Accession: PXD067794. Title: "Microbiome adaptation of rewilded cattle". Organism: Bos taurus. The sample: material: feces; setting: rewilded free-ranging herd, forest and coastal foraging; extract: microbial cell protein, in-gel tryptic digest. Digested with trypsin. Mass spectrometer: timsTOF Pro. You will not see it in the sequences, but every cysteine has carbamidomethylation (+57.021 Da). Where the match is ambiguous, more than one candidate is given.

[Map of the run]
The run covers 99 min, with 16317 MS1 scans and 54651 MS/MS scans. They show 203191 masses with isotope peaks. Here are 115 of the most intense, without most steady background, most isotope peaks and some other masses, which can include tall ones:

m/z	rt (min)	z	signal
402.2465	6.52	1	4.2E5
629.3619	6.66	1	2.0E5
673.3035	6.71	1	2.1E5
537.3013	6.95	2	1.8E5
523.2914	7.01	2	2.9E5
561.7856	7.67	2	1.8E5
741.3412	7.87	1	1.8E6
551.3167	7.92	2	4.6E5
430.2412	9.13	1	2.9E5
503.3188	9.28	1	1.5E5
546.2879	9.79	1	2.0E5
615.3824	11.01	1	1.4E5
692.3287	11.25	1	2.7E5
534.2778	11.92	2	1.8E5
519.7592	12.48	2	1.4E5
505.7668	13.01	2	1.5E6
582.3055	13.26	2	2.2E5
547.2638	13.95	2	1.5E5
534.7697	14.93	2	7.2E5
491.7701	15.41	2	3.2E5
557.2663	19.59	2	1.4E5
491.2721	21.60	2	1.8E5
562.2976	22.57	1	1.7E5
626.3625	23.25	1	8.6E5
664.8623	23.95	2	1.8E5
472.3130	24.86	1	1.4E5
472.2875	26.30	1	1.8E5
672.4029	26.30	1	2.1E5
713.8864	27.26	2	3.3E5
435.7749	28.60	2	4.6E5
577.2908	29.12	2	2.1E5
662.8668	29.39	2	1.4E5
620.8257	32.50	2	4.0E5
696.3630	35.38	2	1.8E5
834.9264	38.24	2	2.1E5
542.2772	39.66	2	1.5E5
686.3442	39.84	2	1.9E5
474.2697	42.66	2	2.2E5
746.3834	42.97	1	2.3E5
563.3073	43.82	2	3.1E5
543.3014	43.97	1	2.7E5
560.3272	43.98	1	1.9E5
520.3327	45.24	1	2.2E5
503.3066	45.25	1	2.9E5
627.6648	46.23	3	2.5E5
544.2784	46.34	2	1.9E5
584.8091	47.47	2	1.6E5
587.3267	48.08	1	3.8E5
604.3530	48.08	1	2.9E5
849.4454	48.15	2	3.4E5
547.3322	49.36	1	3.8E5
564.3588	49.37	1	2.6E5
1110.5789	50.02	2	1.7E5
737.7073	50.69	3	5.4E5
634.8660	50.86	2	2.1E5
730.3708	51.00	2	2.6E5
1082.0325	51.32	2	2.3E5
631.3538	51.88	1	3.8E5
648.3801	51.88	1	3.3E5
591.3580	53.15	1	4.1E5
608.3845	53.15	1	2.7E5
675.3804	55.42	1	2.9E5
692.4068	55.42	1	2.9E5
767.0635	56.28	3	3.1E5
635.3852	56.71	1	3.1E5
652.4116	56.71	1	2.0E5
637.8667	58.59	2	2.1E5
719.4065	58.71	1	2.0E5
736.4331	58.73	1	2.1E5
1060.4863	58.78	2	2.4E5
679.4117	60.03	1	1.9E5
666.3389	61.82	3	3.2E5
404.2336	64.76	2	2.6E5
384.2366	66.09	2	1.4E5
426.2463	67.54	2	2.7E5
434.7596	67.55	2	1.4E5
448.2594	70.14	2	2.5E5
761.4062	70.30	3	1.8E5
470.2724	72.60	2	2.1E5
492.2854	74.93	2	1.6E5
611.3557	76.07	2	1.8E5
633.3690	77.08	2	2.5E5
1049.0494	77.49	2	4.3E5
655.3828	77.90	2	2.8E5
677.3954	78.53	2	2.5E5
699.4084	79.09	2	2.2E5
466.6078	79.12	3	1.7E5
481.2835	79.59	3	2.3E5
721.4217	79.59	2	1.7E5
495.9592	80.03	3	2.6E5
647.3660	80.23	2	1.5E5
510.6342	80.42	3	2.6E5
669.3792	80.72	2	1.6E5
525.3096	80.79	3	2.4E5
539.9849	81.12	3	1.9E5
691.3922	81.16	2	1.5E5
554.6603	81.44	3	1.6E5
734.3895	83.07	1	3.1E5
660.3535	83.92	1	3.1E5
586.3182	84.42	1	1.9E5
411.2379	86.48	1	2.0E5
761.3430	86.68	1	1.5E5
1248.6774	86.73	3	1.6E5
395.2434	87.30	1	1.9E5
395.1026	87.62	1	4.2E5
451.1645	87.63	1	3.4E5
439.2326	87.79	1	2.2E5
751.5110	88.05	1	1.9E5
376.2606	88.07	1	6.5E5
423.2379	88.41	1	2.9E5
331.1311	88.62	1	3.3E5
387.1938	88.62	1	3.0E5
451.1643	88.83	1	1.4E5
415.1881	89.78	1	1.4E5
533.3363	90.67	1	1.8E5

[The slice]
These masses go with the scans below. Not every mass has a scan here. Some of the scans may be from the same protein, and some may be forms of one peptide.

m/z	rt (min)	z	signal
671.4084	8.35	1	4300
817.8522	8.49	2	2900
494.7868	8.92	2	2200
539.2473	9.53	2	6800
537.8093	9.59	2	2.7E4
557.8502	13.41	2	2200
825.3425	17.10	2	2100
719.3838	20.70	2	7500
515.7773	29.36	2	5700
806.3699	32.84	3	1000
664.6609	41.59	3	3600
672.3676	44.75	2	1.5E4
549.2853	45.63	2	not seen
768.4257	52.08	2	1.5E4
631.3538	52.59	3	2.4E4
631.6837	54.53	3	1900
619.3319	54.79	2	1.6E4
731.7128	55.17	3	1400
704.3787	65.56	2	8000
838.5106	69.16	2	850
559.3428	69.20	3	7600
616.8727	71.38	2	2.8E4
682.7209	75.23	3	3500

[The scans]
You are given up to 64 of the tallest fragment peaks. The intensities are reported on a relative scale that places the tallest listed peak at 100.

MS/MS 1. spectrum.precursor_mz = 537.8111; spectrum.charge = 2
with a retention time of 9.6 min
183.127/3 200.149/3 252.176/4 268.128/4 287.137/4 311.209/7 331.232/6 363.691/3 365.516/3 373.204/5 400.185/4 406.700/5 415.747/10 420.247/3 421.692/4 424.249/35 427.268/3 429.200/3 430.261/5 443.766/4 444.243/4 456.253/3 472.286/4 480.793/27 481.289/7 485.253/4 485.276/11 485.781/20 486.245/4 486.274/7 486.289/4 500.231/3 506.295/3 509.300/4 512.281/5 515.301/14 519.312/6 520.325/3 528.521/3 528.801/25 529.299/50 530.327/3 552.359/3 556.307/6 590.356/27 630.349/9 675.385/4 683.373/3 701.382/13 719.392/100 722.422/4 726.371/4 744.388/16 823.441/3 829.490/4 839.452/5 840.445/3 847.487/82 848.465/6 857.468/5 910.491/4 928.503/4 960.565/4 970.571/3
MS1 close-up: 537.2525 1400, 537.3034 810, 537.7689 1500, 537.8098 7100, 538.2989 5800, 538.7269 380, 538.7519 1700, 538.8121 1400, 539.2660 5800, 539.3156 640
Rank 1: NLKEASTIAK (confident)
Peak labels:
  331.23 y3
  519.31 y5
  590.36 y6
  719.39 y7
  847.49 y8
  424.25 y8^2+
  960.57 y9
  480.79 y9^2+
  485.28 b4
  556.31 b5
  744.39 b7
  857.47 b8
  928.50 b9
  701.38 y7-H2O
  829.49 y8-H2O
  726.37 b7-H2O
  363.69 b7-H2O^2+
  839.45 b8-H2O
  840.45 b8-NH3
  910.49 b9-H2O
  456.25 b9-NH3^2+
  528.80 parent-H2O^2+
  529.30 parent-NH3^2+

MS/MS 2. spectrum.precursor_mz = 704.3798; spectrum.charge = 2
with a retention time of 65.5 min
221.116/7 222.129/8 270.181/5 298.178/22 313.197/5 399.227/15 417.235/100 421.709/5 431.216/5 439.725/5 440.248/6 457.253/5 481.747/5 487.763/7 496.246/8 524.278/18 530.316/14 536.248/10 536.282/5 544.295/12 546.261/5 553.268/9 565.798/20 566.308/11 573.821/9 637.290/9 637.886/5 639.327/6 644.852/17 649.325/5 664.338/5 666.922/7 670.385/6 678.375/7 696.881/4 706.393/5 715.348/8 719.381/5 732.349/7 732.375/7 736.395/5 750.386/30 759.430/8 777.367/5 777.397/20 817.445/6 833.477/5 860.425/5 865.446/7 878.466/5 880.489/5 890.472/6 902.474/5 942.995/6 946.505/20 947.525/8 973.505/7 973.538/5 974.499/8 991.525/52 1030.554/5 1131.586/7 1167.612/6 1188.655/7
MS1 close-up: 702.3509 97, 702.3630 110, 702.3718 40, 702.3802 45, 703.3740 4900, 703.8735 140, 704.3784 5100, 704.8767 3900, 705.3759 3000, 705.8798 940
Rank 1: LQPYFQTLPVTT (fairly confident)
Peak labels:
  221.12 y2
  417.24 y4
  530.32 y5
  759.43 y7
  649.33 b5
  777.40 b6
  991.53 b8
  399.23 y4-H2O
  860.43 b7-H2O
  973.51 b8-H2O
  974.50 b8-NH3
  298.18 int(PVT)
  440.25 int(QTLP)
  536.25 int(QPYF)
  750.39 int(PYFQTL)

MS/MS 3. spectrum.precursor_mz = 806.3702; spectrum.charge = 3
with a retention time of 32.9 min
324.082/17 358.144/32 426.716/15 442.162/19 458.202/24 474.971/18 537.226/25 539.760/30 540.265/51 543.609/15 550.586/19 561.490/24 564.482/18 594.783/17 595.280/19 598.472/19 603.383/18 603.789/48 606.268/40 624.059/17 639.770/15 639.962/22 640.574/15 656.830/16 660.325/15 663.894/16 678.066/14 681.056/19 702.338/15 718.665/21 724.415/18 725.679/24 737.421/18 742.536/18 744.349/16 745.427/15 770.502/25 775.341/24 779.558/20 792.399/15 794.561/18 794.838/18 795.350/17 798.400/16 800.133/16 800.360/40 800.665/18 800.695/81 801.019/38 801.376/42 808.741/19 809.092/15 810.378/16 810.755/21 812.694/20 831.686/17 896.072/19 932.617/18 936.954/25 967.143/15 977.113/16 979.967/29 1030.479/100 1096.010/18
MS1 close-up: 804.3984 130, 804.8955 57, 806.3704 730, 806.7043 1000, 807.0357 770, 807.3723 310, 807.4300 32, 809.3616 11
Rank 1: NGGETSEM[+15.9949]YLIQPEDSSKPYR (fairly confident)
Peak labels:
  426.72 y7^2+
  539.76 y9^2+
  603.79 y10^2+
  660.33 y11^2+
  798.40 y13^2+
  979.97 y16^2+
  1030.48 y17^2+
  594.78 y10-H2O^2+
  595.28 y10-NH3^2+
  442.16 b5-NH3
  800.36 parent-H2O^3+
  800.70 parent-NH3^3+

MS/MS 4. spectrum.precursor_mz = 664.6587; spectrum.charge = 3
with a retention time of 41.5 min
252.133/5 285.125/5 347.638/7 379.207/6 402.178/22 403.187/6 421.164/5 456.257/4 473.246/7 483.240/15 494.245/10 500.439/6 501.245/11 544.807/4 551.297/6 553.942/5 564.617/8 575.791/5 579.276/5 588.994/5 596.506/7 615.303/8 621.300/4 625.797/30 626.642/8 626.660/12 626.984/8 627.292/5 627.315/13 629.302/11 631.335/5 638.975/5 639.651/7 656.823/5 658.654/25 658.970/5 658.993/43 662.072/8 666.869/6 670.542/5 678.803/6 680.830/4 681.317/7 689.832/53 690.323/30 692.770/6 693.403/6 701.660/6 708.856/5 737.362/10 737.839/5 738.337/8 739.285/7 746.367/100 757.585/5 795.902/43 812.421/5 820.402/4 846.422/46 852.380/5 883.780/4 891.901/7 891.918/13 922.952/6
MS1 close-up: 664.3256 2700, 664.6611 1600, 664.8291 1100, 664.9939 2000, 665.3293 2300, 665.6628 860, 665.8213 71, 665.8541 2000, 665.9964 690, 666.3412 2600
Rank 1: GGWTVIQNRQDGSVDFGR (confident)
Peak labels:
  379.21 y3
  494.25 y4
  737.36 y7
  852.38 y8
  625.80 y11^2+
  689.83 y12^2+
  746.37 y13^2+
  795.90 y14^2+
  846.42 y15^2+
  564.62 y15^3+
  626.64 y16^3+
  402.18 b4
  501.25 b5
  656.82 b12^2+
  680.83 y12-H2O^2+
  681.32 y12-NH3^2+
  483.24 b5-H2O
  658.65 parent-H2O^3+
  658.99 parent-NH3^3+

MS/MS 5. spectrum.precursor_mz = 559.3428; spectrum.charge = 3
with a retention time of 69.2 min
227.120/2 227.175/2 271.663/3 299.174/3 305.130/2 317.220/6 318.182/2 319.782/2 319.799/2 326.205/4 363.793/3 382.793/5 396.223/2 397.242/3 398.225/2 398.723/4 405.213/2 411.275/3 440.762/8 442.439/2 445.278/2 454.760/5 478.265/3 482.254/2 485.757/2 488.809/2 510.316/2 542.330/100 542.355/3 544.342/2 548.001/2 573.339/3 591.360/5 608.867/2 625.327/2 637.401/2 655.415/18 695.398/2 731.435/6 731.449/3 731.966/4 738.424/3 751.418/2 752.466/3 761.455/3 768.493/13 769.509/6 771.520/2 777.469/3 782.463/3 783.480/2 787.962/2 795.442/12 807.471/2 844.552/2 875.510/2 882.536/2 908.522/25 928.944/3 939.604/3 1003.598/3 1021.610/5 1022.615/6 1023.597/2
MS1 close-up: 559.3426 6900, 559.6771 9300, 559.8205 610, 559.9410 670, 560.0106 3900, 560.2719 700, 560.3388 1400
Rank 1: LTTKFFGILIPQVAK (confident)
Peak labels:
  317.22 y3
  445.28 y4
  542.33 y5
  271.66 y5^2+
  655.42 y6
  768.49 y7
  731.45 y13^2+
  591.36 b5
  738.42 b6
  795.44 b7
  398.23 b7^2+
  908.52 b8
  454.76 b8^2+
  1021.61 b9
  573.34 b5-H2O
  1003.60 b9-H2O
  227.18 int(IL)
  299.17 int(QVA)
  318.18 int(FGI)
  396.22 int(PQVA)
  478.27 int(TTKF)
  1022.62 b9 13C

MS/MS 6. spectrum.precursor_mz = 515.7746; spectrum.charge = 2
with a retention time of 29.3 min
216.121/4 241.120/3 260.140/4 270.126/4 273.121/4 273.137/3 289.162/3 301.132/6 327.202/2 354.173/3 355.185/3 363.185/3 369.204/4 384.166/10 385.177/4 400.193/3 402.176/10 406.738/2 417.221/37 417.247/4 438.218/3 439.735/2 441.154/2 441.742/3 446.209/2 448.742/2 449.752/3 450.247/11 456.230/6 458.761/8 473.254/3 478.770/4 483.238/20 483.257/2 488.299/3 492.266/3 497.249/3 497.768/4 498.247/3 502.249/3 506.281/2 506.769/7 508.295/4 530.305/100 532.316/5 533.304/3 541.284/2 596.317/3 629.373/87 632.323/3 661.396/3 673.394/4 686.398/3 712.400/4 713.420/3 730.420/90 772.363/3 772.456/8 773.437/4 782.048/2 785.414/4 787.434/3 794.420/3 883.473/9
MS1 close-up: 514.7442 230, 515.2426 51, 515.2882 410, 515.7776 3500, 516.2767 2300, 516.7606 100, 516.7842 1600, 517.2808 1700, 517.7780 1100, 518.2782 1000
Rank 1: GGWTVIQNR (confident)
Peak labels:
  289.16 y2
  417.22 y3
  530.31 y4
  629.37 y5
  730.42 y6
  301.13 b3
  402.18 b4
  400.19 y3-NH3
  449.75 y7-H2O^2+
  384.17 b4-H2O
  483.24 b5-H2O
  596.32 b6-H2O
  273.14 a3
  506.77 parent-H2O^2+

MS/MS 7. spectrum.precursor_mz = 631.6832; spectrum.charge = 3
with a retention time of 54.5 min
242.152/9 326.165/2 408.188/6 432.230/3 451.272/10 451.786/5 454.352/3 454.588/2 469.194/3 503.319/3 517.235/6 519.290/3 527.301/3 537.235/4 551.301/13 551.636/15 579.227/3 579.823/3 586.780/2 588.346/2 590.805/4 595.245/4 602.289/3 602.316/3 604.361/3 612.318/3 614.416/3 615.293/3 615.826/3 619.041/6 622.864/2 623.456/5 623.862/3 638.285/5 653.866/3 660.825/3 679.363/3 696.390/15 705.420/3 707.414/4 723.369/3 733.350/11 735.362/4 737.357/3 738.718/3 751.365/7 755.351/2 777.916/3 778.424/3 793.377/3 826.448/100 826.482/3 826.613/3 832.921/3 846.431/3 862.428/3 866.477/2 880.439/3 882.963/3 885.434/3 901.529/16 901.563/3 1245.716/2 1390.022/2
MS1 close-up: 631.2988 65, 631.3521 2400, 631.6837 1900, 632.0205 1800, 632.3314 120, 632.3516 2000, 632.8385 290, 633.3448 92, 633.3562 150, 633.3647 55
Rank 1: LQPYFQ[+0.9840]TLPVTTKLDK (fairly confident)
Peak labels:
  503.32 y4
  604.36 y5
  705.42 y6
  901.53 y8
  451.27 y8^2+
  622.86 y11^2+
  696.39 y12^2+
  777.92 y13^2+
  826.45 y14^2+
  551.30 y14^3+
  242.15 b2
  408.19 int(PYF)
  537.24 int(PYFQ[+0.9840])
  638.29 int(PYFQ[+0.9840]T)
  751.37 int(PYFQ[+0.9840]TL)
  551.64 y14^3+ 13C
  778.42 y13^2+ 13C

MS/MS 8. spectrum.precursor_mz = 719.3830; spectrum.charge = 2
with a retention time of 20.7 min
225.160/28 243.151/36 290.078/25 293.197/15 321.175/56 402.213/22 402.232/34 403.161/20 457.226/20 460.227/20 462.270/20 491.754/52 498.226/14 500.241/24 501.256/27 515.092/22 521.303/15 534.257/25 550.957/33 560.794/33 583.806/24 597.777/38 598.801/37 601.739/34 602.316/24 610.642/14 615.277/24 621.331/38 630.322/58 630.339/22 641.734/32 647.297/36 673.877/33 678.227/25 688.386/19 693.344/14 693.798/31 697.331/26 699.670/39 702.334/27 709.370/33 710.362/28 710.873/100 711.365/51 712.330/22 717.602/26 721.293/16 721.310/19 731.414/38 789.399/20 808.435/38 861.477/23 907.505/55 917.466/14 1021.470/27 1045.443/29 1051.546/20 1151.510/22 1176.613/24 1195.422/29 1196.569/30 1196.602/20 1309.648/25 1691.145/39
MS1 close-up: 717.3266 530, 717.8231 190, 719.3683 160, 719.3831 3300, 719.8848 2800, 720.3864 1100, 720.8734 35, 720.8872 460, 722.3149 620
Rank 1: KICEVVTSTVSSK (confident)
Peak labels:
  321.18 y3
  709.37 y7
  808.44 y8
  907.51 y9
  1196.57 y11
  598.80 y11^2+
  1309.65 y12
  402.21 b3
  630.32 b5
  917.47 b8
  402.23 y4-H2O
  225.16 b2-NH3
  501.26 b9-NH3^2+
  710.36 parent-H2O^2+
  710.87 parent-NH3^2+
  403.16 int(ICE)

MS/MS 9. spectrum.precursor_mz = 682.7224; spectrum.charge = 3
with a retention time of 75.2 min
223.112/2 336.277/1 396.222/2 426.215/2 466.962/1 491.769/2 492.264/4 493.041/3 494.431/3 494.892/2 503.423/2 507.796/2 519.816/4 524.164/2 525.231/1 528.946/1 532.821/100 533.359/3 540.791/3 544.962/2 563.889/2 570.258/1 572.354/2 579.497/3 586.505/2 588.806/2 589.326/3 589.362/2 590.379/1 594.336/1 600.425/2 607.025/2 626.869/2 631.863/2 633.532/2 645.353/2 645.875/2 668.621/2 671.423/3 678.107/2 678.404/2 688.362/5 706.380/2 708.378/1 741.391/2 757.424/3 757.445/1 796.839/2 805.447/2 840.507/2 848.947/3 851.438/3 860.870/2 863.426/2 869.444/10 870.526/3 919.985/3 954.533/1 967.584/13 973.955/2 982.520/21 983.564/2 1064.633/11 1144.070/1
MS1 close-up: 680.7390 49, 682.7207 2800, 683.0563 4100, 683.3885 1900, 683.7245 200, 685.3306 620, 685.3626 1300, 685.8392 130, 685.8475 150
Rank 1: VKDPPKGM[+15.9949]IPPGTQLVKPK (tentative)
Peak labels:
  870.53 y8
  967.58 y9
  1064.63 y10
  532.82 y10^2+
  589.36 y11^2+
  869.44 b8
  982.52 b9
  491.77 b9^2+
  805.45 b8-CH4SO
  851.44 b8-H2O
  426.22 b8-H2O^2+
  954.53 a9

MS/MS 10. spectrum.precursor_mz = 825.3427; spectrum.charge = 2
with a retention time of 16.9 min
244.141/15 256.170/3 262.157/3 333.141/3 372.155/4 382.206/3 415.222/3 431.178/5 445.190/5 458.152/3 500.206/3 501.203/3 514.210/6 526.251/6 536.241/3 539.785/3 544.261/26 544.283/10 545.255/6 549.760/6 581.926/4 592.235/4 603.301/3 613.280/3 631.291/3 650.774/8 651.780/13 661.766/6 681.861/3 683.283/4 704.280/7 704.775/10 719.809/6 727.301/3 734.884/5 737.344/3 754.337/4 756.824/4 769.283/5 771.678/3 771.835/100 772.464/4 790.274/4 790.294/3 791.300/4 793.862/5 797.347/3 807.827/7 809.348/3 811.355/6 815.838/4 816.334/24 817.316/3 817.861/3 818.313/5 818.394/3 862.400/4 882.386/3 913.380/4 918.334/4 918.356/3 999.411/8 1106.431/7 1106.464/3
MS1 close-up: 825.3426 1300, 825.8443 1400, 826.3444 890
Rank 1: LESDVSTQM[+31.9898]EYCR (fairly confident)
Peak labels:
  790.29 y5
  918.33 y6
  1106.43 y8
  704.28 y11^2+
  445.19 b4
  544.26 b5
  631.29 b6
  501.20 y7-H2O^2+
  526.25 b5-H2O
  613.28 b6-H2O
  603.30 a6
  816.33 parent-H2O^2+
  431.18 int(ESDV)
  704.78 y11^2+ 13C

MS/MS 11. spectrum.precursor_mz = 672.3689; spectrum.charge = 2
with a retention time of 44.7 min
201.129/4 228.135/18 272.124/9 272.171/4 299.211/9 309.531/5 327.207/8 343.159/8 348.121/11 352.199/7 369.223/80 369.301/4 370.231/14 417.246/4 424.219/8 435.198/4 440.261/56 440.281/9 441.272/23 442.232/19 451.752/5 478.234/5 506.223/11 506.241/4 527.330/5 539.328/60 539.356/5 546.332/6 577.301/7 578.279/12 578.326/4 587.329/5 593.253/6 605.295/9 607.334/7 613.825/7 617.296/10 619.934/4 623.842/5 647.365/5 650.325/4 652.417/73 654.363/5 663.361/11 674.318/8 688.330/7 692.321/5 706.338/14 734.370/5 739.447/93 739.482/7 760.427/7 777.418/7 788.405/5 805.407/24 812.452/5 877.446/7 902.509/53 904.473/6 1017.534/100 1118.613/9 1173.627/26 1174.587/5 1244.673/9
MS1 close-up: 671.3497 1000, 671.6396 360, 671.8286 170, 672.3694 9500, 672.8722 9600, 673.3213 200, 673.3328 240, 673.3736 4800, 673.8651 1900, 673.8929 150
Rank 1: VAGVDYSLVAPPR (confident)
Peak labels:
  272.17 y2
  369.22 y3
  440.26 y4
  539.33 y5
  652.42 y6
  739.45 y7
  370.23 y7^2+
  902.51 y8
  451.75 y8^2+
  1017.53 y9
  1173.63 y11
  1244.67 y12
  228.14 b3
  327.21 b4
  442.23 b5
  605.30 b6
  692.32 b7
  805.41 b8
  904.47 b9
  352.20 y3-NH3
  613.83 y12-H2O^2+
  424.22 b5-H2O
  674.32 b7-H2O
  577.30 a6
  777.42 a8
  663.36 parent-H2O^2+
  272.12 int(GVD)
  343.16 int(AGVD)

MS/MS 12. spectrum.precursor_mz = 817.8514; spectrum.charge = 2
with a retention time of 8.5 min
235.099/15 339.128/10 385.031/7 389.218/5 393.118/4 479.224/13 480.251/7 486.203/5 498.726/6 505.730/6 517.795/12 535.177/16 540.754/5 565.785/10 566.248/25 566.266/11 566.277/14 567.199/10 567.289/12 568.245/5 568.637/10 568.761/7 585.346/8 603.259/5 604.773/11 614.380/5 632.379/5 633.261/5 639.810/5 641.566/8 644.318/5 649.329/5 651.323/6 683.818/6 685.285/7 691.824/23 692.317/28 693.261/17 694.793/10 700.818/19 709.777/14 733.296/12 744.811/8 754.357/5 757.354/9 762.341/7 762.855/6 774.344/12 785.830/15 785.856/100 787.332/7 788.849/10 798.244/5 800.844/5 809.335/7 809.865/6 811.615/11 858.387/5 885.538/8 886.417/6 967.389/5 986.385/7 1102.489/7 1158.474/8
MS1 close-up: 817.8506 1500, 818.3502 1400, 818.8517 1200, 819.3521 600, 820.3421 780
Rank 1: SM[+15.9949]GENKYCAVM[+15.9949]NAK (fairly confident)
Peak labels:
  479.22 y4
  649.33 y6
  700.82 y12^2+
  774.34 y13^2+
  535.18 b5
  986.39 b8
  744.81 b13^2+
  691.82 y12-H2O^2+
  692.32 y12-NH3^2+
  762.34 b7-CH4SO
  785.86 parent-CH4SO^2+
  809.34 parent-NH3^2+

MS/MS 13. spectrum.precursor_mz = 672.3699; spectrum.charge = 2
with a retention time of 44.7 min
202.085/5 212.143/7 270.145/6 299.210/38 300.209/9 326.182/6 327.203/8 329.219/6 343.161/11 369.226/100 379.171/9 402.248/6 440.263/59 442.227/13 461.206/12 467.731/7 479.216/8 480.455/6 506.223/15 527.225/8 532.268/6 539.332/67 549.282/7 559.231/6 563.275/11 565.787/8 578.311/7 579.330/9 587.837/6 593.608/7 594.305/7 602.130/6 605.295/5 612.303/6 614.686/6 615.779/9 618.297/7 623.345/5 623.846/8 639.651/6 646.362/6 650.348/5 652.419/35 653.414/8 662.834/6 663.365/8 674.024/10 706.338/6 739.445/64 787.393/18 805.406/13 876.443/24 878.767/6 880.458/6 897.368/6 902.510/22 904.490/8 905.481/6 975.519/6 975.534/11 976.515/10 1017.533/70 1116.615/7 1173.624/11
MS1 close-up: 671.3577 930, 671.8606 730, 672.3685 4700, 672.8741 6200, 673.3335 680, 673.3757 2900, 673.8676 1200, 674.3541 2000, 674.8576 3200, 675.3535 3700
The same precursor as scan 11 and at about the same time. The peaks in common include that scan's y3, y4, y5, y6, y7, y8, y9 and y11.
Rank 1: VAGVDYSLVAPPR (confident)
Peak labels:
  369.23 y3
  440.26 y4
  539.33 y5
  652.42 y6
  739.45 y7
  902.51 y8
  1017.53 y9
  1116.62 y10
  1173.62 y11
  327.20 b4
  442.23 b5
  605.30 b6
  805.41 b8
  904.49 b9
  975.52 b10
  578.31 y11-H2O^2+
  787.39 b8-H2O
  299.21 a4
  663.37 parent-H2O^2+
  343.16 int(AGVD)
  479.22 int(DYSL)

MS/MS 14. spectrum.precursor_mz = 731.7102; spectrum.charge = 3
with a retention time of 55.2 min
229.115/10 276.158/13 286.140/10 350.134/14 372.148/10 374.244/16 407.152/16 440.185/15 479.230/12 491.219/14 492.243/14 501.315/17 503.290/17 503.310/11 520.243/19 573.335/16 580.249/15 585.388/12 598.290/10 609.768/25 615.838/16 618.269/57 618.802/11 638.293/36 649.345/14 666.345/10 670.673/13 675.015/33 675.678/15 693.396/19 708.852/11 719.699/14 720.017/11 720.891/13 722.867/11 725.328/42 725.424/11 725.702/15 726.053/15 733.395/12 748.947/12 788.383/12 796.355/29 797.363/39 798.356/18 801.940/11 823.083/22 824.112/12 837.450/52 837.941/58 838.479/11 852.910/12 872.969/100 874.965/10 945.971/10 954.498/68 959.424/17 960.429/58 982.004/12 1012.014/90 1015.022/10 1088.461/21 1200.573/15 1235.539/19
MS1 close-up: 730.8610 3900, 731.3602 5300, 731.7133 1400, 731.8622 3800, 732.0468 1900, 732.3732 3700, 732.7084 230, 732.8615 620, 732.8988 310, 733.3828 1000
Rank 1: GLDYACQQGVLTLQKELEK (fairly confident)
Peak labels:
  276.16 y2
  693.40 y12^2+
  837.45 y14^2+
  872.97 y15^2+
  954.50 y16^2+
  1012.01 y17^2+
  675.02 y17^3+
  286.14 b3
  520.24 b5
  1015.02 b18-H2O^2+
  492.24 a5
  725.70 parent-H2O^3+
  350.13 int(DYA)

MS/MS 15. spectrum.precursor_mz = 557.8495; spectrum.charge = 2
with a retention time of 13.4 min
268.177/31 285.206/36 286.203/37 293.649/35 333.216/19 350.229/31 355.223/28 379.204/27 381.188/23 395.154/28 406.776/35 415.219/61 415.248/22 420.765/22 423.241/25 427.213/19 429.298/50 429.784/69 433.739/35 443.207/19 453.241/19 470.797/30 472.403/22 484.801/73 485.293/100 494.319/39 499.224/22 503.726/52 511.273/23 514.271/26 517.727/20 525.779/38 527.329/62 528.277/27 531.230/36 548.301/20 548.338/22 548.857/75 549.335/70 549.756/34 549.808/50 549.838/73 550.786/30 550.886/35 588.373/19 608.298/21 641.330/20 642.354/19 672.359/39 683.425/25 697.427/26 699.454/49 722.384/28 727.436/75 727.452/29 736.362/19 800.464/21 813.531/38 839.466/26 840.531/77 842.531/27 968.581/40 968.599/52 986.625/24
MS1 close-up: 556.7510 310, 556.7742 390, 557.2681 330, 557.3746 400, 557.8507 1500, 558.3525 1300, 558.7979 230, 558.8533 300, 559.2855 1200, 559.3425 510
Rank 1: KRIESLLQK (fairly confident)
Peak labels:
  588.37 y5
  285.21 b2
  527.33 b4
  727.45 b6
  840.53 b7
  420.77 b7^2+
  968.58 b8
  484.80 b8^2+
  485.29 y8-NH3^2+
  268.18 b2-NH3
  355.22 b6-H2O^2+
  699.45 a6
  549.34 parent-NH3^2+
  549.84 parent-NH3^2+ 13C

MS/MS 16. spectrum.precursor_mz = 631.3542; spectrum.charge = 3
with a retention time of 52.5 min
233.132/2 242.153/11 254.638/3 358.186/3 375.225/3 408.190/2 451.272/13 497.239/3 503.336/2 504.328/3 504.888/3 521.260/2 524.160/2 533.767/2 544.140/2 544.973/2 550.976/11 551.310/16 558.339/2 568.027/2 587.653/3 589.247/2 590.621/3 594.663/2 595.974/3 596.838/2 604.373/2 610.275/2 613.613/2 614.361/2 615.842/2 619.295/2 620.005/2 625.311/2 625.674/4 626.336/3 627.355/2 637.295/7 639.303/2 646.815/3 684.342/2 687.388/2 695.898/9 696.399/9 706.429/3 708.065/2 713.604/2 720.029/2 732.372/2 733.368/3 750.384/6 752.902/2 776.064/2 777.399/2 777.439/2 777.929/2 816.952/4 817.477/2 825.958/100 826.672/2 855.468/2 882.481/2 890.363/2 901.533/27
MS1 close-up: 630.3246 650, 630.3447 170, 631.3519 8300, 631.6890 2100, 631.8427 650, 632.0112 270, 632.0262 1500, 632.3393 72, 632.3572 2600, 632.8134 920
Compared with scan 7, the neutral mass is about 0.99 Da lighter. Shared peaks include that scan's b2, y5, y8 and y8^2+. Moved by the same mass, divided by the ion's charge: scan 7's y12^2+ to 695.90, y13^2+ to 777.44, y14^2+ to 825.96, y14^3+ to 550.98.
Rank 1: LQPYFQTLPVTTKLDK (fairly confident)
Peak labels:
  375.23 y3
  604.37 y5
  901.53 y8
  451.27 y8^2+
  558.34 y10^2+
  695.90 y12^2+
  777.44 y13^2+
  825.96 y14^2+
  550.98 y14^3+
  242.15 b2
  777.40 b6
  687.39 y12-NH3^2+
  816.95 y14-H2O^2+
  625.67 parent-NH3^3+
  408.19 int(PYF)
  750.38 int(PYFQTL)
  551.31 y14^3+ 13C
  696.40 y12^2+ 13C

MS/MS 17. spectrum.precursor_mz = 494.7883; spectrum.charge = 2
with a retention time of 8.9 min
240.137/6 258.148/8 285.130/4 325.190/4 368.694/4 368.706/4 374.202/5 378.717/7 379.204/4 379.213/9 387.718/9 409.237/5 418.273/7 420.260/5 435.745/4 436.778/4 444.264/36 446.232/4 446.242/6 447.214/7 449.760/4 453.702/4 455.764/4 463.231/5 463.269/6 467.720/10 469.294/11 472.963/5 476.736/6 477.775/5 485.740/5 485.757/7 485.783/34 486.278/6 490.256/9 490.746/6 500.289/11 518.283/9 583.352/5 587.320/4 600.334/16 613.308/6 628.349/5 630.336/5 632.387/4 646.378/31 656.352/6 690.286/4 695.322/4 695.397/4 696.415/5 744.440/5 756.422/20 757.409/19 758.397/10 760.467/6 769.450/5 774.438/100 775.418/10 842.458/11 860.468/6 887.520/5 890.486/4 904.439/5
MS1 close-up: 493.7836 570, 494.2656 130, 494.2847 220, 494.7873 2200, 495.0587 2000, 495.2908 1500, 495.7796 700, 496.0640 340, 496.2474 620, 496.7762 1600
Rank 1: TLQKELEK (confident)
Peak labels:
  518.28 y4
  646.38 y5
  774.44 y6
  387.72 y6^2+
  887.52 y7
  444.26 y7^2+
  600.33 b5
  842.46 b7
  258.15 y2-H2O
  756.42 y6-H2O
  757.41 y6-NH3
  378.72 y6-H2O^2+
  379.20 y6-NH3^2+
  435.75 y7-NH3^2+
  325.19 b3-H2O
  485.78 parent-H2O^2+
  486.28 parent-NH3^2+

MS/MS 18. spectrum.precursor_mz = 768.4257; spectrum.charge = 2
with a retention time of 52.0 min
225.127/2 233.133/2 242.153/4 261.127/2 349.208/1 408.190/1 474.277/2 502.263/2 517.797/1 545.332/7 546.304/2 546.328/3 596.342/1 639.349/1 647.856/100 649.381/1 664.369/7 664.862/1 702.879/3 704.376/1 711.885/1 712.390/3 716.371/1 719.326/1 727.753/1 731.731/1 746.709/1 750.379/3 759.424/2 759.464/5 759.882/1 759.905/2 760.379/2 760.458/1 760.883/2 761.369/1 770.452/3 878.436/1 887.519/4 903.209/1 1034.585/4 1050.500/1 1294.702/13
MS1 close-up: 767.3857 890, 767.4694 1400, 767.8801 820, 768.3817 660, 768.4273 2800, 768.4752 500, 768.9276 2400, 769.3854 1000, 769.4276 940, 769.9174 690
Against scan 2, the neutral mass is about 128.09 Da heavier. Shifted by that mass: scan 2's y2 to 349.21 (y3 here), y4 to 545.33 (y5 here), y7 to 887.52 (y8 here).
Rank 1: LQPYFQTLPVTTK (confident)
Peak labels:
  349.21 y3
  545.33 y5
  759.46 y7
  887.52 y8
  1034.59 y9
  517.80 y9^2+
  1294.70 y11
  647.86 y11^2+
  711.89 y12^2+
  242.15 b2
  502.26 b4
  878.44 b7
  639.35 y11-NH3^2+
  702.88 y12-H2O^2+
  225.13 b2-NH3
  759.42 parent-H2O^2+
  759.91 parent-NH3^2+
  408.19 int(PYF)
  750.38 int(PYFQTL)

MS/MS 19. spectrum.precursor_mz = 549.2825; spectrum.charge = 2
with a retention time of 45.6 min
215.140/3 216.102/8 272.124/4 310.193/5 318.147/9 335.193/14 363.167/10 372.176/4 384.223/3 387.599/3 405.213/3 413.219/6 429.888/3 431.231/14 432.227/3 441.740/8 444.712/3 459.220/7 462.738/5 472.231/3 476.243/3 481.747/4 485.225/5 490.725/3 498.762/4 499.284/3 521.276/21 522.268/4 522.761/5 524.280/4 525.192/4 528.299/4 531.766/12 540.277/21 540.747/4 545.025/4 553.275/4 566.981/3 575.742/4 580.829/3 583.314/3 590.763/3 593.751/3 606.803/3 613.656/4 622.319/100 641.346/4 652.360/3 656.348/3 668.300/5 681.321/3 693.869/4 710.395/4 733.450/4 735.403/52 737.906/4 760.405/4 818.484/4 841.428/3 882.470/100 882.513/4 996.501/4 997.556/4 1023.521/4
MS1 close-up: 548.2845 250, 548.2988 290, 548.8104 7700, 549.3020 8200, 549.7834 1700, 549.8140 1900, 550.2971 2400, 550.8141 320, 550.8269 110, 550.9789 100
Rank 1: TNFLTWTSK (confident)
Peak labels:
  335.19 y3
  521.28 y4
  622.32 y5
  735.40 y6
  882.47 y7
  441.74 y7^2+
  498.76 y8^2+
  363.17 b3
  459.22 b4-NH3
  540.28 parent-H2O^2+
  215.14 int(LT)

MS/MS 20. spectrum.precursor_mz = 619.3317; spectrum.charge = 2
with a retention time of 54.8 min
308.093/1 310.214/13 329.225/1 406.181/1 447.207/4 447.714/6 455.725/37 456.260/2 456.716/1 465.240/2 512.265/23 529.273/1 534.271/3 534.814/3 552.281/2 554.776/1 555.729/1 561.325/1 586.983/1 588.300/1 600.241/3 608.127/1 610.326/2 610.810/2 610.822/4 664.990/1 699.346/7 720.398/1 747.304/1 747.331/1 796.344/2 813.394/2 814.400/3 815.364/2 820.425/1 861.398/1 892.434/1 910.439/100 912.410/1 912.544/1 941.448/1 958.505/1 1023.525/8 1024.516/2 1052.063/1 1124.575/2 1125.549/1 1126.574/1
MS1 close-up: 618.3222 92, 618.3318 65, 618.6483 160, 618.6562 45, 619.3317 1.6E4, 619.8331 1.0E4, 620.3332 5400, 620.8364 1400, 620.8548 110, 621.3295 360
Rank 1: ITIPNFSGNFK (confident)
Peak labels:
  465.24 y4
  552.28 y5
  699.35 y6
  813.39 y7
  910.44 y8
  455.73 y8^2+
  1023.53 y9
  512.27 y9^2+
  1124.58 y10
  534.27 y5-H2O
  892.43 y8-H2O
  447.21 y8-NH3^2+
  310.21 b3-H2O
  610.33 parent-H2O^2+
  610.82 parent-NH3^2+

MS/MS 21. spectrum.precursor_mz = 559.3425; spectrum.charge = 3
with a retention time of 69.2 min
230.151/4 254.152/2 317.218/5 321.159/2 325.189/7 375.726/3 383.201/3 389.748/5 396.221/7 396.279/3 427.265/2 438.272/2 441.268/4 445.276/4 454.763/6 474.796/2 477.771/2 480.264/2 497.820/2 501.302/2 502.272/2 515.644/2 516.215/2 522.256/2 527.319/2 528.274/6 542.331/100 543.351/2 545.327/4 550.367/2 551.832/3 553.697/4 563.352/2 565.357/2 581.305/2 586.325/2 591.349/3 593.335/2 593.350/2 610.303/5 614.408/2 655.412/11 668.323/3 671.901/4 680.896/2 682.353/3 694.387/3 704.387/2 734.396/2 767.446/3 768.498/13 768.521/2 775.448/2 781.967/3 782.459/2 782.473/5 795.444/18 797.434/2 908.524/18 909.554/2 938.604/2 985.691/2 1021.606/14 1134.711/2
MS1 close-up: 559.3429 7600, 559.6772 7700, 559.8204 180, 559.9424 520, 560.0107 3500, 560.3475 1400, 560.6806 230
Same precursor as scan 5 and at about the same time. Shared peaks include scan 5's b8, b8^2+, b9, y3, y4, y5, y6 and y7.
Rank 1: LTTKFFGILIPQVAK (confident)
Peak labels:
  317.22 y3
  445.28 y4
  542.33 y5
  655.41 y6
  768.50 y7
  938.60 y9
  781.97 y14^2+
  591.35 b5
  795.44 b7
  908.52 b8
  454.76 b8^2+
  1021.61 b9
  427.27 y4-H2O
  563.35 a5
  767.45 a7
  230.15 int(TK)
  325.19 int(PQV)
  396.22 int(PQVA)
  438.27 int(IPQV)
  782.47 y14^2+ 13C

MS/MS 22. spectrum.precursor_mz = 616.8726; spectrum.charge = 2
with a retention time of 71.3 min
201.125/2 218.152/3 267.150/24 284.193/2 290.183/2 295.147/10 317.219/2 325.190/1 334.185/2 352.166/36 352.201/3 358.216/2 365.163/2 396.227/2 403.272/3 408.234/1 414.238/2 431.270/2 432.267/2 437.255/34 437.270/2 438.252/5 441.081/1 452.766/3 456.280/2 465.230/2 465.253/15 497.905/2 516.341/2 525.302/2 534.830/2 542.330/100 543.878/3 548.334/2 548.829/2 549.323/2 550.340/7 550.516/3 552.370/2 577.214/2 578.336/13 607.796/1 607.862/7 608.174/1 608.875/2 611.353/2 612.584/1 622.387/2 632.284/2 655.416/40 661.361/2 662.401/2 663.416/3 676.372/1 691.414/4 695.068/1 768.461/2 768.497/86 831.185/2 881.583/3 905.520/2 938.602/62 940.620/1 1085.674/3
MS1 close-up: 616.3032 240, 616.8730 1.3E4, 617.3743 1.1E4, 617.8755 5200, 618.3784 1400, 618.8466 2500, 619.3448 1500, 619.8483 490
Compared with scan 21, this peptide measures about 443.28 Da lighter. Recurring here: that scan's y3, y5, y6, y7 and y9. Shifted by that mass: scan 21's b7 to 352.17 (b3 here), b8 to 465.25 (b4 here), b9 to 578.34 (b5 here).
Rank 1: FFGILIPQVAK (confident)
Peak labels:
  218.15 y2
  317.22 y3
  542.33 y5
  655.42 y6
  768.50 y7
  881.58 y8
  938.60 y9
  1085.67 y10
  295.15 b2
  352.17 b3
  465.25 b4
  578.34 b5
  691.41 b6
  201.13 y2-NH3
  525.30 y5-NH3
  534.83 y10-NH3^2+
  267.15 a2
  437.26 a4
  550.34 a5
  607.86 parent-H2O^2+
  325.19 int(PQV)
  396.23 int(PQVA)
  431.27 int(FGIL)

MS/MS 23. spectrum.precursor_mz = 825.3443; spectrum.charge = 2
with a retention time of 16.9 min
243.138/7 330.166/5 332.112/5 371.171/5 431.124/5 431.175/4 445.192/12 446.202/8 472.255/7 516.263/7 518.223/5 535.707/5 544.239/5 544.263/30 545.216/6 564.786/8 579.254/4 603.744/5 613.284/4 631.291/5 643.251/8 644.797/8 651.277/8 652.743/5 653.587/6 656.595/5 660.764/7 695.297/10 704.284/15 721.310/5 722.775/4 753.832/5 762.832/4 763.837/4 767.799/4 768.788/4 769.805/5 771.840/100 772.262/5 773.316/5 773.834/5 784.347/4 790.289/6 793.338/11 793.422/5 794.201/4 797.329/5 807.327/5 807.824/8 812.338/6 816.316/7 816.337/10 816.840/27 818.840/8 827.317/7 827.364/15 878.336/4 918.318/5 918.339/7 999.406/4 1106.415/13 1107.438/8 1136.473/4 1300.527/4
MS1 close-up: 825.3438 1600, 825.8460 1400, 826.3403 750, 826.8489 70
The same precursor as scan 10 and at about the same time. Shared peaks include that scan's b4, b5, b6, y5, y6, y8 and y11^2+.
Rank 1: LESDVSTQM[+31.9898]EYCR (fairly confident)
Peak labels:
  790.29 y5
  918.34 y6
  1106.42 y8
  660.76 y10^2+
  704.28 y11^2+
  768.79 y12^2+
  243.14 b2
  330.17 b3
  445.19 b4
  544.26 b5
  631.29 b6
  772.26 y5-H2O
  613.28 b6-H2O
  516.26 a5
  816.34 parent-H2O^2+
  816.84 parent-NH3^2+
  431.18 int(ESDV)

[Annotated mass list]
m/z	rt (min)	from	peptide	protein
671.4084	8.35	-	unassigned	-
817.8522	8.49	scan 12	SM[+15.9949]GENKYCAVM[+15.9949]NAK	REG4
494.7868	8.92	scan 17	TLQKELEK	BPI (or a close relative)
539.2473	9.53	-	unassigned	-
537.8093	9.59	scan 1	NLKEASTIAK	REG4
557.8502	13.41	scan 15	KRIESLLQK	BPI
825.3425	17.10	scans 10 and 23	LESDVSTQM[+31.9898]EYCR	FGB
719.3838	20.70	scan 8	KICEVVTSTVSSK	BPI
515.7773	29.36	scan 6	GGWTVIQNR	FGB
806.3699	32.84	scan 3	NGGETSEM[+15.9949]YLIQPEDSSKPYR	a variant or close relative of FGB
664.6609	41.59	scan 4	GGWTVIQNRQDGSVDFGR	FGB
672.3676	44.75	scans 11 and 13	VAGVDYSLVAPPR	BPI
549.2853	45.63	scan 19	TNFLTWTSK	REG4
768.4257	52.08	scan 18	LQPYFQTLPVTTK	BPI
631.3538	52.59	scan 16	LQPYFQTLPVTTKLDK	BPI
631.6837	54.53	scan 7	LQPYFQ[+0.9840]TLPVTTKLDK	BPI
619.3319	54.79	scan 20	ITIPNFSGNFK	BPI
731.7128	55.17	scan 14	GLDYACQQGVLTLQKELEK	BPI
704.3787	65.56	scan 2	LQPYFQTLPVTT	BPI
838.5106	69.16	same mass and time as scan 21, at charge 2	LTTKFFGILIPQVAK	BPI
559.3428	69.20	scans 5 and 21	LTTKFFGILIPQVAK	BPI
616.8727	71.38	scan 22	FFGILIPQVAK	BPI
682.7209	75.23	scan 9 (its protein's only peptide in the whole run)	VKDPPKGM[+15.9949]IPPGTQLVKPK (uncertain)	MYCBP2, if the peptide is right (rests on one peptide)

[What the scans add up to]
- Scans 1, 12 and 19: 3 peptides of Regenerating islet-derived family, member 4 (REG4, Q3ZCG9). These scans cover residues 72-81 and 122-144 of its 158 residues.
- Scans 2, 5, 7, 8, 11, 13, 14, 15, 16, 17, 18, 20, 21 and 22: 11 peptides of Bactericidal permeability-increasing protein (BPI, P17453). These scans cover residues 39-68, 186-194, 199-240 and 319-333 of its 482 residues. 1 of the peptides could also come from a close relative.
- Scans 3, 4, 6, 10 and 23: 4 peptides of Fibrinogen beta chain (FGB, P02676) or of its close relatives.